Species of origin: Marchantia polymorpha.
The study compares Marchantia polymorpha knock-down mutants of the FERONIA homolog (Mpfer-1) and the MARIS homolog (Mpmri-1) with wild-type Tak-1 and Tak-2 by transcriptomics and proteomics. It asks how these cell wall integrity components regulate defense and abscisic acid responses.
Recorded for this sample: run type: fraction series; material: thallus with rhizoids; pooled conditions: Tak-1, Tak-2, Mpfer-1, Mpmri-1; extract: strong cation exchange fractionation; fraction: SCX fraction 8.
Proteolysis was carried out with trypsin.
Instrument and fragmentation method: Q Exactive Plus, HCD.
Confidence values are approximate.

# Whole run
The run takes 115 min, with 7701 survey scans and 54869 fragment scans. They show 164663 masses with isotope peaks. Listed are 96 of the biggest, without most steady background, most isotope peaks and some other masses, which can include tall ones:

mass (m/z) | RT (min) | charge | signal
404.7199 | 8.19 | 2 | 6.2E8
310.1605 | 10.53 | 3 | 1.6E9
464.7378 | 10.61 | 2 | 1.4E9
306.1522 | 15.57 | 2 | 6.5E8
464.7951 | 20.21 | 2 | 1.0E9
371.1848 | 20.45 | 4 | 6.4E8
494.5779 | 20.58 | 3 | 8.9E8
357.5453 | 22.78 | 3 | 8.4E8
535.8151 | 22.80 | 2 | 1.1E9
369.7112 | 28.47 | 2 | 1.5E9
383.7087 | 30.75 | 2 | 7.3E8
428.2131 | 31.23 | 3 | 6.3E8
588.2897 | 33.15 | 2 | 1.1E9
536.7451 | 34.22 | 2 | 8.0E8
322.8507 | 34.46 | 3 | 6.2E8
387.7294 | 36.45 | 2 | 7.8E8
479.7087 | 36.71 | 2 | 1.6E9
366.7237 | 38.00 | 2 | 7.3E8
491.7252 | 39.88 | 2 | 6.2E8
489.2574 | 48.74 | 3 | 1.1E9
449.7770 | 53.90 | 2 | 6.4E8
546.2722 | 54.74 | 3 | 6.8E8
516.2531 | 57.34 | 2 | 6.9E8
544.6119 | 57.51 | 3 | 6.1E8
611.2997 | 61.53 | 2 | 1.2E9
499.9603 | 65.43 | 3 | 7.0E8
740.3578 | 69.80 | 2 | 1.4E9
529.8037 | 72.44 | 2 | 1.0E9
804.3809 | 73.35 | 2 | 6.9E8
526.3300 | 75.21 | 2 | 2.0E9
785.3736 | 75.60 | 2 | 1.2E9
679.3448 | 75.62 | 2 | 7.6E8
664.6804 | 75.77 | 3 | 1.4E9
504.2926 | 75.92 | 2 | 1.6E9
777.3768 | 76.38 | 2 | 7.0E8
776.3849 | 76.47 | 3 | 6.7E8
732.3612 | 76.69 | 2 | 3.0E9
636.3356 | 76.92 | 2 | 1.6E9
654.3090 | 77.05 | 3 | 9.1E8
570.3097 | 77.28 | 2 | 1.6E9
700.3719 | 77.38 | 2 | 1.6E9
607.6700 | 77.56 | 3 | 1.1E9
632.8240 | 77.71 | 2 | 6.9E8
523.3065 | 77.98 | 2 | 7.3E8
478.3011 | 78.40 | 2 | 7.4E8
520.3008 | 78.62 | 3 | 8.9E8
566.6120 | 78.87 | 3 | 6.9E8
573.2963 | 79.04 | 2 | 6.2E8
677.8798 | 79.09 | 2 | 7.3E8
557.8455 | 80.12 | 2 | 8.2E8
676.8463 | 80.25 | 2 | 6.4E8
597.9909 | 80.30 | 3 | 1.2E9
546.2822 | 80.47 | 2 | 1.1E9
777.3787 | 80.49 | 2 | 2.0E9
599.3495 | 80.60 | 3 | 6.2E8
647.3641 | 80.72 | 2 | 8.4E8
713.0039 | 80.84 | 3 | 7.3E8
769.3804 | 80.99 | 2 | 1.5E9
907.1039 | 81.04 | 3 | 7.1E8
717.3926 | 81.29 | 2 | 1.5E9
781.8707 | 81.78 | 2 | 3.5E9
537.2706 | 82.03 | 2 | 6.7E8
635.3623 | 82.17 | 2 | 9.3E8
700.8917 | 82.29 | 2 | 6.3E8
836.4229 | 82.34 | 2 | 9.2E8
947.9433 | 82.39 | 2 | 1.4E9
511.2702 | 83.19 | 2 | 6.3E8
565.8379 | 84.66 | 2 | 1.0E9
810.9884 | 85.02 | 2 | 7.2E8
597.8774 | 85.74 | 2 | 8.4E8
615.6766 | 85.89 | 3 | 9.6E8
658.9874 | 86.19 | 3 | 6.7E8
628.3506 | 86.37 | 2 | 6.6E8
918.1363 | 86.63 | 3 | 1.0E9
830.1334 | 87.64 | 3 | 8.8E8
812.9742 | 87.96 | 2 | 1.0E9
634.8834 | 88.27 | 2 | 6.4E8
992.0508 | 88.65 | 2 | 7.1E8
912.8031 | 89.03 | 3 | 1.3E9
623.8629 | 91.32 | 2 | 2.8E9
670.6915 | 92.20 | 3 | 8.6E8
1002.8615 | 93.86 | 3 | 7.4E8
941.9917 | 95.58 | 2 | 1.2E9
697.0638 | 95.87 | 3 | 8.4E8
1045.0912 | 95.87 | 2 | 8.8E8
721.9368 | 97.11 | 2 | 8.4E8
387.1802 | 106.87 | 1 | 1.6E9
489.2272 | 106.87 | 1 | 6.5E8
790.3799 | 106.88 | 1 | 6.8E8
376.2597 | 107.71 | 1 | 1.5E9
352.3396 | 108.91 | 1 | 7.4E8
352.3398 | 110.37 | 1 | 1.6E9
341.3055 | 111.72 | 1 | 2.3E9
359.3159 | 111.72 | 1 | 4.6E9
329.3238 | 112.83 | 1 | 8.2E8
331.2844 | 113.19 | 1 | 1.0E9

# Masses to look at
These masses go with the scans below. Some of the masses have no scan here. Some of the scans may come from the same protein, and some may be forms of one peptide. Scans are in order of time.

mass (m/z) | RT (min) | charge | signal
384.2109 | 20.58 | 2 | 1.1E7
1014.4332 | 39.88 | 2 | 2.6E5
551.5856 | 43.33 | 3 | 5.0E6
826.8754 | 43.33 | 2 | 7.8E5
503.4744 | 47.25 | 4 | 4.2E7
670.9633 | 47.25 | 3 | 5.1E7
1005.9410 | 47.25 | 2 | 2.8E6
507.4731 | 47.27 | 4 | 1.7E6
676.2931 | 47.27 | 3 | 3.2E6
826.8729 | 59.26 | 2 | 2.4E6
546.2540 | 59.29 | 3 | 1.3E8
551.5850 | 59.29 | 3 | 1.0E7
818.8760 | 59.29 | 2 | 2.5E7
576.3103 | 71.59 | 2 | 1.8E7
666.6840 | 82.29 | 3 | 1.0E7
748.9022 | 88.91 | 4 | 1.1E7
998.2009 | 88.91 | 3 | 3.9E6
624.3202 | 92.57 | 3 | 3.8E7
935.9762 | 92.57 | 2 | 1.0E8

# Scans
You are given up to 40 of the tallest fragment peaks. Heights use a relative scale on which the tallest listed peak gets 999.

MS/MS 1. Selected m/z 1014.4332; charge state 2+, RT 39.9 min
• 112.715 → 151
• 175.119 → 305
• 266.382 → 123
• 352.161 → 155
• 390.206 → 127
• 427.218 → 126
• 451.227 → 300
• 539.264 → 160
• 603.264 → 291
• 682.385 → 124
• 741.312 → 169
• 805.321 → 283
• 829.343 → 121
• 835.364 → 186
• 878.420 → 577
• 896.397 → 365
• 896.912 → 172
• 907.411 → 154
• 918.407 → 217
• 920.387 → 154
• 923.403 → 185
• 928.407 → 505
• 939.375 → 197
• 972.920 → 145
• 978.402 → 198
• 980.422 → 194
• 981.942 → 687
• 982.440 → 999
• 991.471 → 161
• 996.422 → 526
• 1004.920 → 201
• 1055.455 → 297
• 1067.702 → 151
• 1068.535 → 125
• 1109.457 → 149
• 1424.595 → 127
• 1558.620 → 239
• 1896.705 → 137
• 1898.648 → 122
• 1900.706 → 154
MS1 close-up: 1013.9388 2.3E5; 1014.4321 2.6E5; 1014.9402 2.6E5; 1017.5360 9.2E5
Ion assignments:
| m/z | ion |
|---|---|
| 175.119 | y1 +R |
| 603.264 | y5 |
| 805.321 | y7 +SD |
| 918.407 | y8 +L |
| 1055.455 | y9 +H |
| 1558.620 | y13 |
| 829.343 | y14 2+ +V |
| 928.407 | y16 2+ +PT |
| 1109.457 | b10 |
| 1424.595 | b13 +LSD |
| 741.312 | b14 2+ +G |
| 539.264 | y5-CH4SO |
| 896.397 | y16-CH4SO 2+ |
| 352.161 | b4-H2O |
| 451.227 | b5-H2O |
| 1004.920 | prec-H2O 2+ |
Candidate: GNPTVEC[Carbamidomethyl]DVHLSDGSM[Oxidation]HR selected as M+1
Assignment confidence: medium
Alternative assignments: GNPTVEC[Carbamidomethyl]DVHLSDGSMH[Oxidation]R selected as M+1 (very low)
The fragments leave the site open.
Protein: phosphopyruvate hydratase (AXG93_1783s1050, A0A176VF03)

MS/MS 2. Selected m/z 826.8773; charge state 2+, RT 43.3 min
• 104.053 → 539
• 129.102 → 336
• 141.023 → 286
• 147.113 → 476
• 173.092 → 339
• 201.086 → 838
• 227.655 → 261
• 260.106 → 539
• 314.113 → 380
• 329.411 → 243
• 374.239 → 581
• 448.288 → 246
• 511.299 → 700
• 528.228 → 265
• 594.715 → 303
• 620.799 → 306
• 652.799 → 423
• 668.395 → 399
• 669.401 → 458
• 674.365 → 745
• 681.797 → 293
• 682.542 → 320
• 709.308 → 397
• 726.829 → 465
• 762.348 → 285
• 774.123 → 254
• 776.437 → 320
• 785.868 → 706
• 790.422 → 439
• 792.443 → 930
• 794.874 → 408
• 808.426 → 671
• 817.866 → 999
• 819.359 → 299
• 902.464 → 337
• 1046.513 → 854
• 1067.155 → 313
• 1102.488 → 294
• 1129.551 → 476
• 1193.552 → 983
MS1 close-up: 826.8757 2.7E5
Ion assignments:
| m/z | ion |
|---|---|
| 147.113 | y1 +K |
| 374.239 | y3 +NL |
| 511.299 | y4 +H |
| 674.365 | y5 +Y |
| 902.464 | y7 +EV |
| 1046.513 | y9 +GS |
| 1193.552 | y10 +M[Oxidation] |
| 726.829 | y12 2+ +MQ |
| 762.348 | y13 2+ +A |
| 201.086 | b2 +EA |
| 129.102 | y1-H2O |
| 1129.551 | y10-CH4SO |
| 652.799 | y11-NH3 2+ |
| 314.113 | b3-H2O |
| 173.092 | a2 |
| 794.874 | prec-CH4SO 2+ |
| 817.866 | prec-H2O 2+ |
| 260.106 | int MQ |
| 104.053 | imm. M |
Candidate: EAMQM[Oxidation]GSEVYHNLK
Assignment confidence: high
Alternative assignments: none
Protein: phosphopyruvate hydratase (AXG93_1783s1050, A0A176VF03)

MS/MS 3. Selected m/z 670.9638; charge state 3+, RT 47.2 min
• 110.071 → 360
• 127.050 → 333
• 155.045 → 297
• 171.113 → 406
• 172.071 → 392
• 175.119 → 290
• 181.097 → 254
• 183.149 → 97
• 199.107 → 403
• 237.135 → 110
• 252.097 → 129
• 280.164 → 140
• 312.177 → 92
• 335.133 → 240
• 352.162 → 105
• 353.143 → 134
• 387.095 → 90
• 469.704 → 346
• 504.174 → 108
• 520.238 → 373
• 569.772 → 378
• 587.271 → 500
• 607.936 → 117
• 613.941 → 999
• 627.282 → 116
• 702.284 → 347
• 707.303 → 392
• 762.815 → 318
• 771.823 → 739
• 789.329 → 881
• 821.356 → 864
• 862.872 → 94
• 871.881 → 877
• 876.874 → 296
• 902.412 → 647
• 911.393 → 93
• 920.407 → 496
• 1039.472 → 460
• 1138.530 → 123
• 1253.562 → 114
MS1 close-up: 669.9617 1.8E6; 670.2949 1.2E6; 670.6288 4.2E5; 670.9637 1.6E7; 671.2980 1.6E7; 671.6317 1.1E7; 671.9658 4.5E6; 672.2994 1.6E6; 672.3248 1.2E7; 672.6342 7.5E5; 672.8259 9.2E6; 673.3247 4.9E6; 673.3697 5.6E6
Ion assignments:
| m/z | ion |
|---|---|
| 175.119 | y1 +R |
| 312.177 | y2 +H |
| 587.271 | y5 +GSM |
| 789.329 | y7 +SD |
| 902.412 | y8 +L |
| 1039.472 | y9 +H |
| 520.238 | y9 2+ |
| 1138.530 | y10 +V |
| 569.772 | y10 2+ |
| 1253.562 | y11 +D |
| 627.282 | y11 2+ |
| 707.303 | y12 2+ +C[Carbamidomethyl] |
| 771.823 | y13 2+ +E |
| 821.356 | y14 2+ +V |
| 871.881 | y15 2+ +T |
| 920.407 | y16 2+ +P |
| 613.941 | y16 3+ |
| 172.071 | b2 +GN |
| 762.815 | y13-H2O 2+ |
| 862.872 | y15-H2O 2+ |
| 911.393 | y16-H2O 2+ |
| 155.045 | b2-NH3 |
| 252.097 | b3-NH3 |
| 352.162 | b4-H2O |
| 353.143 | b4-NH3 |
| 171.113 | int PT-CO |
| 181.097 | int PT-H2O |
| 199.107 | int PT |
| 237.135 | int VH |
| 504.174 | int VEC[Carbamidomethyl]D |
| 110.071 | imm. H |
Candidate: GNPTVEC[Carbamidomethyl]DVHLSDGSMHR
Assignment confidence: high
Alternative assignments: none
Protein: phosphopyruvate hydratase (AXG93_1783s1050, A0A176VF03)

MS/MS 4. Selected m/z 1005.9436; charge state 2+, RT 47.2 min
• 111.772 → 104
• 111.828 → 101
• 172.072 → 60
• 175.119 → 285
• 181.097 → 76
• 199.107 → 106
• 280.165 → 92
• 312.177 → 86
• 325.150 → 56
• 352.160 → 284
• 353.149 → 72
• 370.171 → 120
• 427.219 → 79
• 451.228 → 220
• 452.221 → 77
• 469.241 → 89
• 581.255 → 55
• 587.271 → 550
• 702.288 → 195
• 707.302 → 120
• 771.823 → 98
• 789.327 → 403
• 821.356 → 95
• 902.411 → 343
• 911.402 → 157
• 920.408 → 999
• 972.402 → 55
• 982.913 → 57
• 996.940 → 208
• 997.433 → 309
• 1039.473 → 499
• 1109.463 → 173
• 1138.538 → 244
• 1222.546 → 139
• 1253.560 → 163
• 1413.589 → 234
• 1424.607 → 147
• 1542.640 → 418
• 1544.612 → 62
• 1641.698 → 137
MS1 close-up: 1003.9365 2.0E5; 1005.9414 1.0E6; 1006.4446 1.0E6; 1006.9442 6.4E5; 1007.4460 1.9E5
The same neutral mass as scan 3, in a different charge state and at about the same time. The peaks in common include that scan's y8, y9, y10, y11, y12 2+, y13 2+, y14 2+ and y16 2+.
Ion assignments:
| m/z | ion |
|---|---|
| 175.119 | y1 +R |
| 312.177 | y2 +H |
| 587.271 | y5 +GSM |
| 789.327 | y7 +SD |
| 902.411 | y8 +L |
| 1039.473 | y9 +H |
| 1138.538 | y10 +V |
| 1253.560 | y11 +D |
| 1413.589 | y12 +C[Carbamidomethyl] |
| 707.302 | y12 2+ |
| 1542.640 | y13 +E |
| 771.823 | y13 2+ |
| 1641.698 | y14 +V |
| 821.356 | y14 2+ |
| 920.408 | y16 2+ +PT |
| 172.072 | b2 +GN |
| 370.171 | b4 +PT |
| 469.241 | b5 +V |
| 972.402 | b9 |
| 1109.463 | b10 +H |
| 1222.546 | b11 +L |
| 1424.607 | b13 +SD |
| 911.402 | y16-H2O 2+ |
| 352.160 | b4-H2O |
| 353.149 | b4-NH3 |
| 451.228 | b5-H2O |
| 581.255 | b6-NH3 |
| 996.940 | prec-H2O 2+ |
| 997.433 | prec-NH3 2+ |
| 181.097 | int PT-H2O |
| 199.107 | int PT |
| 427.219 | int PTVE |
Candidate: GNPTVEC[Carbamidomethyl]DVHLSDGSMHR
Assignment confidence: high
Alternative assignments: none
Protein: phosphopyruvate hydratase (AXG93_1783s1050, A0A176VF03)

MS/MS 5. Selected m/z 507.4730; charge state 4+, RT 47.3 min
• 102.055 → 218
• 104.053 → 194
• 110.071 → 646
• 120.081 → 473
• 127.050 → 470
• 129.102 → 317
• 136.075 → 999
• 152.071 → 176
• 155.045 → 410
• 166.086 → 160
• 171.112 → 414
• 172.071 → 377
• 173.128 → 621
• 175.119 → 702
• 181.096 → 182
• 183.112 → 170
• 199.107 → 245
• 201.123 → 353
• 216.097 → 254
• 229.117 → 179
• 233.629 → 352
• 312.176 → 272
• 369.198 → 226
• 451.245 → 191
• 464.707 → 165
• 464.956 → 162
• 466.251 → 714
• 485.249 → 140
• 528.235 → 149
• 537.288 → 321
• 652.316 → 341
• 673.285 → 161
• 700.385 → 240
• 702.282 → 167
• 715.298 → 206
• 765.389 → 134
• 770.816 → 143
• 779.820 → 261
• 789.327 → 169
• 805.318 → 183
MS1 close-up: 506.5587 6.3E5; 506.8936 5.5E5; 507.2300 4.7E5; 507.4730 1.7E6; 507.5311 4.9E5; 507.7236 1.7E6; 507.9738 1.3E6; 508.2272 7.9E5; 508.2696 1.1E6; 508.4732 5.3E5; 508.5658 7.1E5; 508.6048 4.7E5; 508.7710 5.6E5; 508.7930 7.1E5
Against scan 4, the neutral mass is about 15.99 Da heavier. Recurring here: scan 4's b2, y1 and y2. Shifted by that mass, divided by the ion's charge: that scan's y7 to 805.318, y12 2+ to 715.298, y13 2+ to 779.820.
Ion assignments:
| m/z | ion |
|---|---|
| 175.119 | y1 +R |
| 312.176 | y2 +H |
| 805.318 | y7 |
| 528.235 | y9 2+ +HL |
| 715.298 | y12 2+ +C[Carbamidomethyl]DV |
| 779.820 | y13 2+ +E |
| 464.707 | y16 4+ +PTV |
| 172.071 | b2 +GN |
| 770.816 | y13-H2O 2+ |
| 155.045 | b2-NH3 |
| 102.055 | imm. E |
| 104.053 | imm. M |
| 110.071 | imm. H |
| 464.956 | y16 4+ iso1 |
Candidate: GNPTVEC[Carbamidomethyl]DVHLSDGSM[Oxidation]HR
Assignment confidence: fairly high
Alternative assignments: none
Protein: phosphopyruvate hydratase (AXG93_1783s1050, A0A176VF03)

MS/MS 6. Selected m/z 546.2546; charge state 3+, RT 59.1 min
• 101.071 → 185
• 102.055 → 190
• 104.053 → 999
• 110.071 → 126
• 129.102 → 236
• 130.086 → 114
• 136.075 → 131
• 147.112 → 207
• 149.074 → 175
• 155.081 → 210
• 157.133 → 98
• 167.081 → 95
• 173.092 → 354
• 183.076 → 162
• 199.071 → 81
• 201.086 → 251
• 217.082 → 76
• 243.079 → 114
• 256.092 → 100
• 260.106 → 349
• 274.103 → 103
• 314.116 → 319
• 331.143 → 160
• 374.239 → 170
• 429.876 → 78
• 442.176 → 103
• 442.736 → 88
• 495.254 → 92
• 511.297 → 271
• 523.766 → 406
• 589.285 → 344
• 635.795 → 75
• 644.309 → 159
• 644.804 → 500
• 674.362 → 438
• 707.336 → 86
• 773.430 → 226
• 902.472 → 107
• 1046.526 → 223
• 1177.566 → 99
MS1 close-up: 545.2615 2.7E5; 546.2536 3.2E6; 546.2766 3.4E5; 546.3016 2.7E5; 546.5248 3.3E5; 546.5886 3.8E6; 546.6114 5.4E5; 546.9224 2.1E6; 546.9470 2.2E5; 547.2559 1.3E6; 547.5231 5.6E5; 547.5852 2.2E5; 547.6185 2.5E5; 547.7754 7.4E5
Against scan 2, the neutral mass is about 16.00 Da lighter. Shared peaks include scan 2's b2, y1, y3, y4, y5, y7 and y9. Shifted by that mass: scan 2's y10 to 1177.566.
Ion assignments:
| m/z | ion |
|---|---|
| 147.112 | y1 +K |
| 374.239 | y3 +NL |
| 511.297 | y4 +H |
| 674.362 | y5 +Y |
| 773.430 | y6 +V |
| 902.472 | y7 +E |
| 495.254 | y8 2+ +S |
| 1046.526 | y9 +G |
| 523.766 | y9 2+ |
| 1177.566 | y10 +M |
| 589.285 | y10 2+ |
| 201.086 | b2 +EA |
| 129.102 | y1-H2O |
| 130.086 | y1-NH3 |
| 442.736 | y7-H2O 2+ |
| 644.309 | y11-H2O 2+ |
| 644.804 | y11-NH3 2+ |
| 183.076 | b2-H2O |
| 314.116 | b3-H2O |
| 442.176 | b4-H2O |
| 102.055 | a1 |
| 173.092 | a2 |
| 199.071 | int SE-H2O |
| 217.082 | int SE |
| 256.092 | int GSE-H2O |
| 260.106 | int MQ |
| 274.103 | int GSE |
| 331.143 | int AMQ |
| 101.071 | imm. Q |
| 104.053 | imm. M |
| 110.071 | imm. H |
| 136.075 | imm. Y |
Candidate: EAMQMGSEVYHNLK
Assignment confidence: high
Alternative assignments: none
Protein: phosphopyruvate hydratase (AXG93_1783s1050, A0A176VF03)

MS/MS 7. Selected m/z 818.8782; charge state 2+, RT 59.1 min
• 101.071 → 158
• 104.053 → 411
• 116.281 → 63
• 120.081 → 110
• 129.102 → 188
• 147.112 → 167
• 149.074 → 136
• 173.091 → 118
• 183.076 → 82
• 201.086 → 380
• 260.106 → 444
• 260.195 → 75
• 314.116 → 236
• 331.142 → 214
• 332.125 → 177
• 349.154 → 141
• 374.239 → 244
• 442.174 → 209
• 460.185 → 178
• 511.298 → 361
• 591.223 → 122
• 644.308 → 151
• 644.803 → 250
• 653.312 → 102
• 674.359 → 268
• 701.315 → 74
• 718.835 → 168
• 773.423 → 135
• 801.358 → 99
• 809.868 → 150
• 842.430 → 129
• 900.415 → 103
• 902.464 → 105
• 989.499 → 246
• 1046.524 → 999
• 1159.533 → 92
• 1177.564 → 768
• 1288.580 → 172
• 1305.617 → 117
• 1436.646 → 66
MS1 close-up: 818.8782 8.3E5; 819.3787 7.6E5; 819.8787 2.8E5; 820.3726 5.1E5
The same neutral mass as scan 6, at another charge and at about the same time. The peaks in common include scan 6's y1, y3, y4, y5, y6, y7, y9 and y10.
Ion assignments:
| m/z | ion |
|---|---|
| 147.112 | y1 +K |
| 260.195 | y2 +L |
| 374.239 | y3 +N |
| 511.298 | y4 +H |
| 674.359 | y5 +Y |
| 773.423 | y6 +V |
| 902.464 | y7 +E |
| 989.499 | y8 +S |
| 1046.524 | y9 +G |
| 1177.564 | y10 +M |
| 1305.617 | y11 +Q |
| 653.312 | y11 2+ |
| 1436.646 | y12 +M |
| 718.835 | y12 2+ |
| 201.086 | b2 +EA |
| 332.125 | b3 +M |
| 460.185 | b4 +Q |
| 591.223 | b5 +M |
| 129.102 | y1-H2O |
| 1288.580 | y11-NH3 |
| 644.308 | y11-H2O 2+ |
| 644.803 | y11-NH3 2+ |
| 183.076 | b2-H2O |
| 314.116 | b3-H2O |
| 442.174 | b4-H2O |
| 173.091 | a2 |
| 809.868 | prec-H2O 2+ |
| 260.106 | int MQ |
| 331.142 | int AMQ |
| 101.071 | imm. Q |
| 104.053 | imm. M |
Candidate: EAMQMGSEVYHNLK
Assignment confidence: high
Alternative assignments: none
Protein: phosphopyruvate hydratase (AXG93_1783s1050, A0A176VF03)

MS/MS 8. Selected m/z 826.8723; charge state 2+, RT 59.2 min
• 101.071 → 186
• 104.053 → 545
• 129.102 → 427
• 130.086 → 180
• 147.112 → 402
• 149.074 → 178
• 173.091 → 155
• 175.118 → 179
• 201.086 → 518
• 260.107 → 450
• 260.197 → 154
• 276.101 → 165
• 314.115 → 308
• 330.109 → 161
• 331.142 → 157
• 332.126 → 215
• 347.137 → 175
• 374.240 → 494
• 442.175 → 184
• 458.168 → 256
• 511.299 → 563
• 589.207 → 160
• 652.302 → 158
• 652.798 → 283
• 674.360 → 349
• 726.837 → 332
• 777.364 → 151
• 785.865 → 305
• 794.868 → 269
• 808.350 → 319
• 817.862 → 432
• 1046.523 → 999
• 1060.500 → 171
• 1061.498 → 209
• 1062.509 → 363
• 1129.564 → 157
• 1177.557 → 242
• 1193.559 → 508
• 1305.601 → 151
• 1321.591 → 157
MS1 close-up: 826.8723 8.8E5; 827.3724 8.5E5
Same precursor as scan 2, but 16 min later. Shared peaks include scan 2's b2, y1, y3, y4, y5, y9, y10 and y12 2+.
Ion assignments:
| m/z | ion |
|---|---|
| 147.112 | y1 +K |
| 260.197 | y2 +L |
| 374.240 | y3 +N |
| 511.299 | y4 +H |
| 674.360 | y5 +Y |
| 1046.523 | y9 |
| 1193.559 | y10 +M[Oxidation] |
| 726.837 | y12 2+ +MQ |
| 201.086 | b2 +EA |
| 332.126 | b3 +M |
| 129.102 | y1-H2O |
| 130.086 | y1-NH3 |
| 1129.564 | y10-CH4SO |
| 652.302 | y11-H2O 2+ |
| 652.798 | y11-NH3 2+ |
| 314.115 | b3-H2O |
| 442.175 | b4-H2O |
| 589.207 | b5-H2O |
| 173.091 | a2 |
| 794.868 | prec-CH4SO 2+ |
| 817.862 | prec-H2O 2+ |
| 260.107 | int MQ |
| 276.101 | int QM[Oxidation] |
| 331.142 | int AMQ |
| 101.071 | imm. Q |
| 104.053 | imm. M |
Candidate: EAMQM[Oxidation]GSEVYHNLK
Assignment confidence: high
Alternative assignments: none
Protein: phosphopyruvate hydratase (AXG93_1783s1050, A0A176VF03)

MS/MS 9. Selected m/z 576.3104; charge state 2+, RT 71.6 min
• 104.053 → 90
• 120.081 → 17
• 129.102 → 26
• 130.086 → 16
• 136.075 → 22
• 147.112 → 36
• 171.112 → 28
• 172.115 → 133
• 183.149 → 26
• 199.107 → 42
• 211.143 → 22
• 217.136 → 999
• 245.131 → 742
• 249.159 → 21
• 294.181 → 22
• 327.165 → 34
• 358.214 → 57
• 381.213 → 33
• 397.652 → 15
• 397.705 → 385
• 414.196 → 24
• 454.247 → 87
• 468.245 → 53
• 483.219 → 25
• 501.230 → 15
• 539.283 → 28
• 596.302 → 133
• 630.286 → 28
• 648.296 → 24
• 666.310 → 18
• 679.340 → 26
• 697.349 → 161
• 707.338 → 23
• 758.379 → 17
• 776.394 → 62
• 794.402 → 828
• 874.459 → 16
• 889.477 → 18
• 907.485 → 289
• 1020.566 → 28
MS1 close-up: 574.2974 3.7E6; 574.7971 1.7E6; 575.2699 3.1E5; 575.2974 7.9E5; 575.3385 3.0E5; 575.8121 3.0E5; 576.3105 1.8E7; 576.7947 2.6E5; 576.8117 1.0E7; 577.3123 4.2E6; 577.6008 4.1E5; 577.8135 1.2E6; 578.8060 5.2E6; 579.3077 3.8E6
Ion assignments:
| m/z | ion |
|---|---|
| 147.112 | y1 +K |
| 294.181 | y2 +F |
| 381.213 | y3 +S |
| 468.245 | y4 +S |
| 539.283 | y5 +A |
| 596.302 | y6 +G |
| 697.349 | y7 +T |
| 794.402 | y8 +P |
| 397.705 | y8 2+ |
| 907.485 | y9 +L |
| 454.247 | y9 2+ |
| 1020.566 | y10 +I |
| 245.131 | b2 +MI |
| 358.214 | b3 +L |
| 129.102 | y1-H2O |
| 130.086 | y1-NH3 |
| 679.340 | y7-H2O |
| 776.394 | y8-H2O |
| 889.477 | y9-H2O |
| 217.136 | a2 |
| 171.112 | int PT-CO |
| 183.149 | int LP-CO |
| 199.107 | int PT |
| 211.143 | int LP |
| 327.165 | int PTGA |
| 414.196 | int PTGAS |
| 501.230 | int PTGASS |
| 104.053 | imm. M |
| 120.081 | imm. F |
Candidate: MILPTGASSFK
Assignment confidence: high
Alternative assignments: none
Protein: phosphopyruvate hydratase (AXG93_1783s1050, A0A176VF03)

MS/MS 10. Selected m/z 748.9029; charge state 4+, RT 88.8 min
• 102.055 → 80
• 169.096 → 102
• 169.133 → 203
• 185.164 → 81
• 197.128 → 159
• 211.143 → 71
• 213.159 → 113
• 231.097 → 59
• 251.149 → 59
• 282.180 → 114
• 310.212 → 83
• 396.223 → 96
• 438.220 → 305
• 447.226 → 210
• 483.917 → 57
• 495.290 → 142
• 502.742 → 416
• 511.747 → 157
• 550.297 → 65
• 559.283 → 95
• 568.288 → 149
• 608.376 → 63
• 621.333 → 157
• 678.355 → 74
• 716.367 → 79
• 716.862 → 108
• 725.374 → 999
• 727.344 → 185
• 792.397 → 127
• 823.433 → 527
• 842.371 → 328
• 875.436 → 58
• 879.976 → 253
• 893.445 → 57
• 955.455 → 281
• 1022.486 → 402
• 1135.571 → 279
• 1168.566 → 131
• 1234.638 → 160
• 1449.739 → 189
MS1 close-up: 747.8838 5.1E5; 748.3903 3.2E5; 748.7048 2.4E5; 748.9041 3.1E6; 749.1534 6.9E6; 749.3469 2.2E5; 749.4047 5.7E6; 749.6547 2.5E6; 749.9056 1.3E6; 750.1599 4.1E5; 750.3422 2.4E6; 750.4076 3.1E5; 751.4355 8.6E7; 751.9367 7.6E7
Ion assignments:
| m/z | ion |
|---|---|
| 727.344 | y8 |
| 842.371 | y9 +N[Deamidated] |
| 955.455 | y10 +I |
| 1168.566 | y12 +NV |
| 1449.739 | y15 +PAL |
| 725.374 | y15 2+ |
| 483.917 | y15 3+ |
| 823.433 | y17 2+ +PV |
| 879.976 | y18 2+ +L |
| 251.149 | b2 +HI |
| 550.297 | b5 +ADL |
| 621.333 | b6 +A |
| 678.355 | b7 +G |
| 792.397 | b8 +N |
| 893.445 | b9 +T |
| 447.226 | b9 2+ |
| 1022.486 | b10 +E |
| 511.747 | b10 2+ |
| 1135.571 | b11 +L |
| 568.288 | b11 2+ |
| 1234.638 | b12 +V |
| 716.367 | y15-H2O 2+ |
| 716.862 | y15-NH3 2+ |
| 875.436 | b9-H2O |
| 438.220 | b9-H2O 2+ |
| 502.742 | b10-H2O 2+ |
| 559.283 | b11-H2O 2+ |
| 169.096 | int PA |
| 169.133 | int PV-CO |
| 185.164 | int LV-CO |
| 197.128 | int PV |
| 211.143 | int LP |
| 213.159 | int LV |
| 231.097 | int TE |
| 282.180 | int PAL |
| 310.212 | int VLP |
| 396.223 | int PALN |
| 495.290 | int PALNV |
| 608.376 | int PALNVI |
| 102.055 | imm. E |
Candidate: HIADLAGNTELVLPVPALNVIN[Deamidated]GGSHAGNK
Assignment confidence: high
Alternative assignments: none
Protein: phosphopyruvate hydratase (AXG93_1783s1050, A0A176VF03)

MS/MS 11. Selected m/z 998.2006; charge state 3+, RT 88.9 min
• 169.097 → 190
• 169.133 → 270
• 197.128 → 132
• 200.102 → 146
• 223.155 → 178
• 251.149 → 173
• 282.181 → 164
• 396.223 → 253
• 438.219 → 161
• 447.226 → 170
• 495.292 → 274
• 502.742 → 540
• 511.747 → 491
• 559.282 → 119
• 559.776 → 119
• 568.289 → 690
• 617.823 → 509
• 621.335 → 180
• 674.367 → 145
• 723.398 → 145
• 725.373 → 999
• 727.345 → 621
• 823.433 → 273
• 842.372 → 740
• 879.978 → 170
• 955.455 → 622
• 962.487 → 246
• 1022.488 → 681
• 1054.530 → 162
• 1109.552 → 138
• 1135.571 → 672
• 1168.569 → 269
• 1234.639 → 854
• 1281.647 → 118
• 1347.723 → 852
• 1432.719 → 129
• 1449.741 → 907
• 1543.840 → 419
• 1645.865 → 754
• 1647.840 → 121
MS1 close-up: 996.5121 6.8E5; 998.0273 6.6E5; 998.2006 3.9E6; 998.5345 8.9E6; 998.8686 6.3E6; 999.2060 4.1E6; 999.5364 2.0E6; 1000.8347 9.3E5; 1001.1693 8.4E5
Same neutral mass as scan 10, in a different charge state and at about the same time. Recurring here: scan 10's y8, y9, y10, y12, y15, y15 2+, y17 2+ and y18 2+.
Ion assignments:
| m/z | ion |
|---|---|
| 727.345 | y8 |
| 842.372 | y9 +N[Deamidated] |
| 955.455 | y10 +I |
| 1054.530 | y11 +V |
| 1168.569 | y12 +N |
| 1281.647 | y13 +L |
| 1449.741 | y15 +PA |
| 725.373 | y15 2+ |
| 1645.865 | y17 +PV |
| 823.433 | y17 2+ |
| 879.978 | y18 2+ +L |
| 251.149 | b2 +HI |
| 621.335 | b6 |
| 447.226 | b9 2+ +GNT |
| 1022.488 | b10 +E |
| 511.747 | b10 2+ |
| 1135.571 | b11 +L |
| 568.289 | b11 2+ |
| 1234.639 | b12 +V |
| 617.823 | b12 2+ |
| 1347.723 | b13 +L |
| 674.367 | b13 2+ |
| 1543.840 | b15 +PV |
| 1432.719 | y15-NH3 |
| 438.219 | b9-H2O 2+ |
| 502.742 | b10-H2O 2+ |
| 559.282 | b11-H2O 2+ |
| 559.776 | b11-NH3 2+ |
| 223.155 | a2 |
| 169.097 | int PA |
| 169.133 | int PV-CO |
| 197.128 | int PV |
| 282.181 | int PAL |
| 396.223 | int PALN |
| 495.292 | int PALNV |
Candidate: HIADLAGNTELVLPVPALNVIN[Deamidated]GGSHAGNK
Assignment confidence: fairly high
Alternative assignments: none
Protein: phosphopyruvate hydratase (AXG93_1783s1050, A0A176VF03)

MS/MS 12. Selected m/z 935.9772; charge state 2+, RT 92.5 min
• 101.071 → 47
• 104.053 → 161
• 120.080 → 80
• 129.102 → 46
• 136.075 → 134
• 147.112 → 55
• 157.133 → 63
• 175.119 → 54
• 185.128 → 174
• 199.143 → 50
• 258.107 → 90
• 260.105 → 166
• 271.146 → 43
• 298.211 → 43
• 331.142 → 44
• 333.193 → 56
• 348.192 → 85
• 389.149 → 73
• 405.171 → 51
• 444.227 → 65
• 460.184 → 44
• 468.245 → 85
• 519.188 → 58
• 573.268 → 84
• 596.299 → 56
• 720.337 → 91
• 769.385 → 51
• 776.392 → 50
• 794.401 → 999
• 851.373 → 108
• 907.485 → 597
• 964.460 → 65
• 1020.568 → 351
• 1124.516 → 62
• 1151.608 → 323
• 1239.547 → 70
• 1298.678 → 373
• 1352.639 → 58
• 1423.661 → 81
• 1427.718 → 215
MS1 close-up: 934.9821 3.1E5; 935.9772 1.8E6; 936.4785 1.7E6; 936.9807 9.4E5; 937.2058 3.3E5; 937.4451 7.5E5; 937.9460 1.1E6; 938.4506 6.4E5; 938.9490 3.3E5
Compared with scan 9, the neutral mass is about 719.33 Da heavier. Shared peaks include that scan's y1, y4, y6, y8, y9 and y10. Shifted by that mass: scan 9's b2 to 964.460 (b8 here).
Ion assignments:
| m/z | ion |
|---|---|
| 147.112 | y1 +K |
| 468.245 | y4 +SSF |
| 596.299 | y6 +GA |
| 794.401 | y8 +PT |
| 907.485 | y9 +L |
| 1020.568 | y10 +I |
| 1151.608 | y11 +M |
| 1298.678 | y12 +F |
| 1427.718 | y13 +E |
| 185.128 | b2 +LA |
| 444.227 | b4 +MQ |
| 573.268 | b5 +E |
| 720.337 | b6 +F |
| 851.373 | b7 +M |
| 964.460 | b8 +I |
| 129.102 | y1-H2O |
| 776.392 | y8-H2O |
| 769.385 | y14-H2O 2+ |
| 157.133 | a2 |
| 258.107 | int QE |
| 260.105 | int MQ |
| 331.142 | int AMQ |
| 389.149 | int MQE |
| 460.184 | int AMQE |
| 101.071 | imm. Q |
| 104.053 | imm. M |
| 120.080 | imm. F |
Candidate: LAMQEFMILPTGASSFK
Assignment confidence: high
Alternative assignments: none
Protein: phosphopyruvate hydratase (AXG93_1783s1050, A0A176VF03)

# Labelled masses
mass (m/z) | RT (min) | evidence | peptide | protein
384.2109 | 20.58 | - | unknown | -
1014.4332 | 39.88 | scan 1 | GNPTVEC[Carbamidomethyl]DVHLSDGSM[Oxidation]HR selected as M+1 (site uncertain) | phosphopyruvate hydratase (A0A176VF03)
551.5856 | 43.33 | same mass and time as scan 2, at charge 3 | EAMQM[Oxidation]GSEVYHNLK | phosphopyruvate hydratase (A0A176VF03)
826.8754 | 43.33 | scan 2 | EAMQM[Oxidation]GSEVYHNLK | phosphopyruvate hydratase (A0A176VF03)
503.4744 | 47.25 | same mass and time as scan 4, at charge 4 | GNPTVEC[Carbamidomethyl]DVHLSDGSMHR | phosphopyruvate hydratase (A0A176VF03)
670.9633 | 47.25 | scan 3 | GNPTVEC[Carbamidomethyl]DVHLSDGSMHR | phosphopyruvate hydratase (A0A176VF03)
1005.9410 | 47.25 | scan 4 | GNPTVEC[Carbamidomethyl]DVHLSDGSMHR | phosphopyruvate hydratase (A0A176VF03)
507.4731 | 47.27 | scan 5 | GNPTVEC[Carbamidomethyl]DVHLSDGSM[Oxidation]HR | phosphopyruvate hydratase (A0A176VF03)
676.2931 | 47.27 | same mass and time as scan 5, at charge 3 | GNPTVEC[Carbamidomethyl]DVHLSDGSM[Oxidation]HR | phosphopyruvate hydratase (A0A176VF03)
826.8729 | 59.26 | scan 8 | EAMQM[Oxidation]GSEVYHNLK | phosphopyruvate hydratase (A0A176VF03)
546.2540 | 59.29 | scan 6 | EAMQMGSEVYHNLK | phosphopyruvate hydratase (A0A176VF03)
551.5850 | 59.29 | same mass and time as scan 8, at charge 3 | EAMQM[Oxidation]GSEVYHNLK | phosphopyruvate hydratase (A0A176VF03)
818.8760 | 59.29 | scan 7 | EAMQMGSEVYHNLK | phosphopyruvate hydratase (A0A176VF03)
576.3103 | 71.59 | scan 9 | MILPTGASSFK | phosphopyruvate hydratase (A0A176VF03)
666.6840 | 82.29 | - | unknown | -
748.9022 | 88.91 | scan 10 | HIADLAGNTELVLPVPALNVIN[Deamidated]GGSHAGNK | phosphopyruvate hydratase (A0A176VF03)
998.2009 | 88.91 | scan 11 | HIADLAGNTELVLPVPALNVIN[Deamidated]GGSHAGNK | phosphopyruvate hydratase (A0A176VF03)
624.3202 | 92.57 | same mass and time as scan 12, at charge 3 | LAMQEFMILPTGASSFK | phosphopyruvate hydratase (A0A176VF03)
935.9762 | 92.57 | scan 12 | LAMQEFMILPTGASSFK | phosphopyruvate hydratase (A0A176VF03)

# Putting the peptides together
- Scans 1, 2, 3, 4, 5, 6, 7, 8, 9, 10, 11 and 12: 5 peptides of phosphopyruvate hydratase (AXG93_1783s1050, A0A176VF03). These scans cover residues 196-213 and 317-377 of its 624 residues.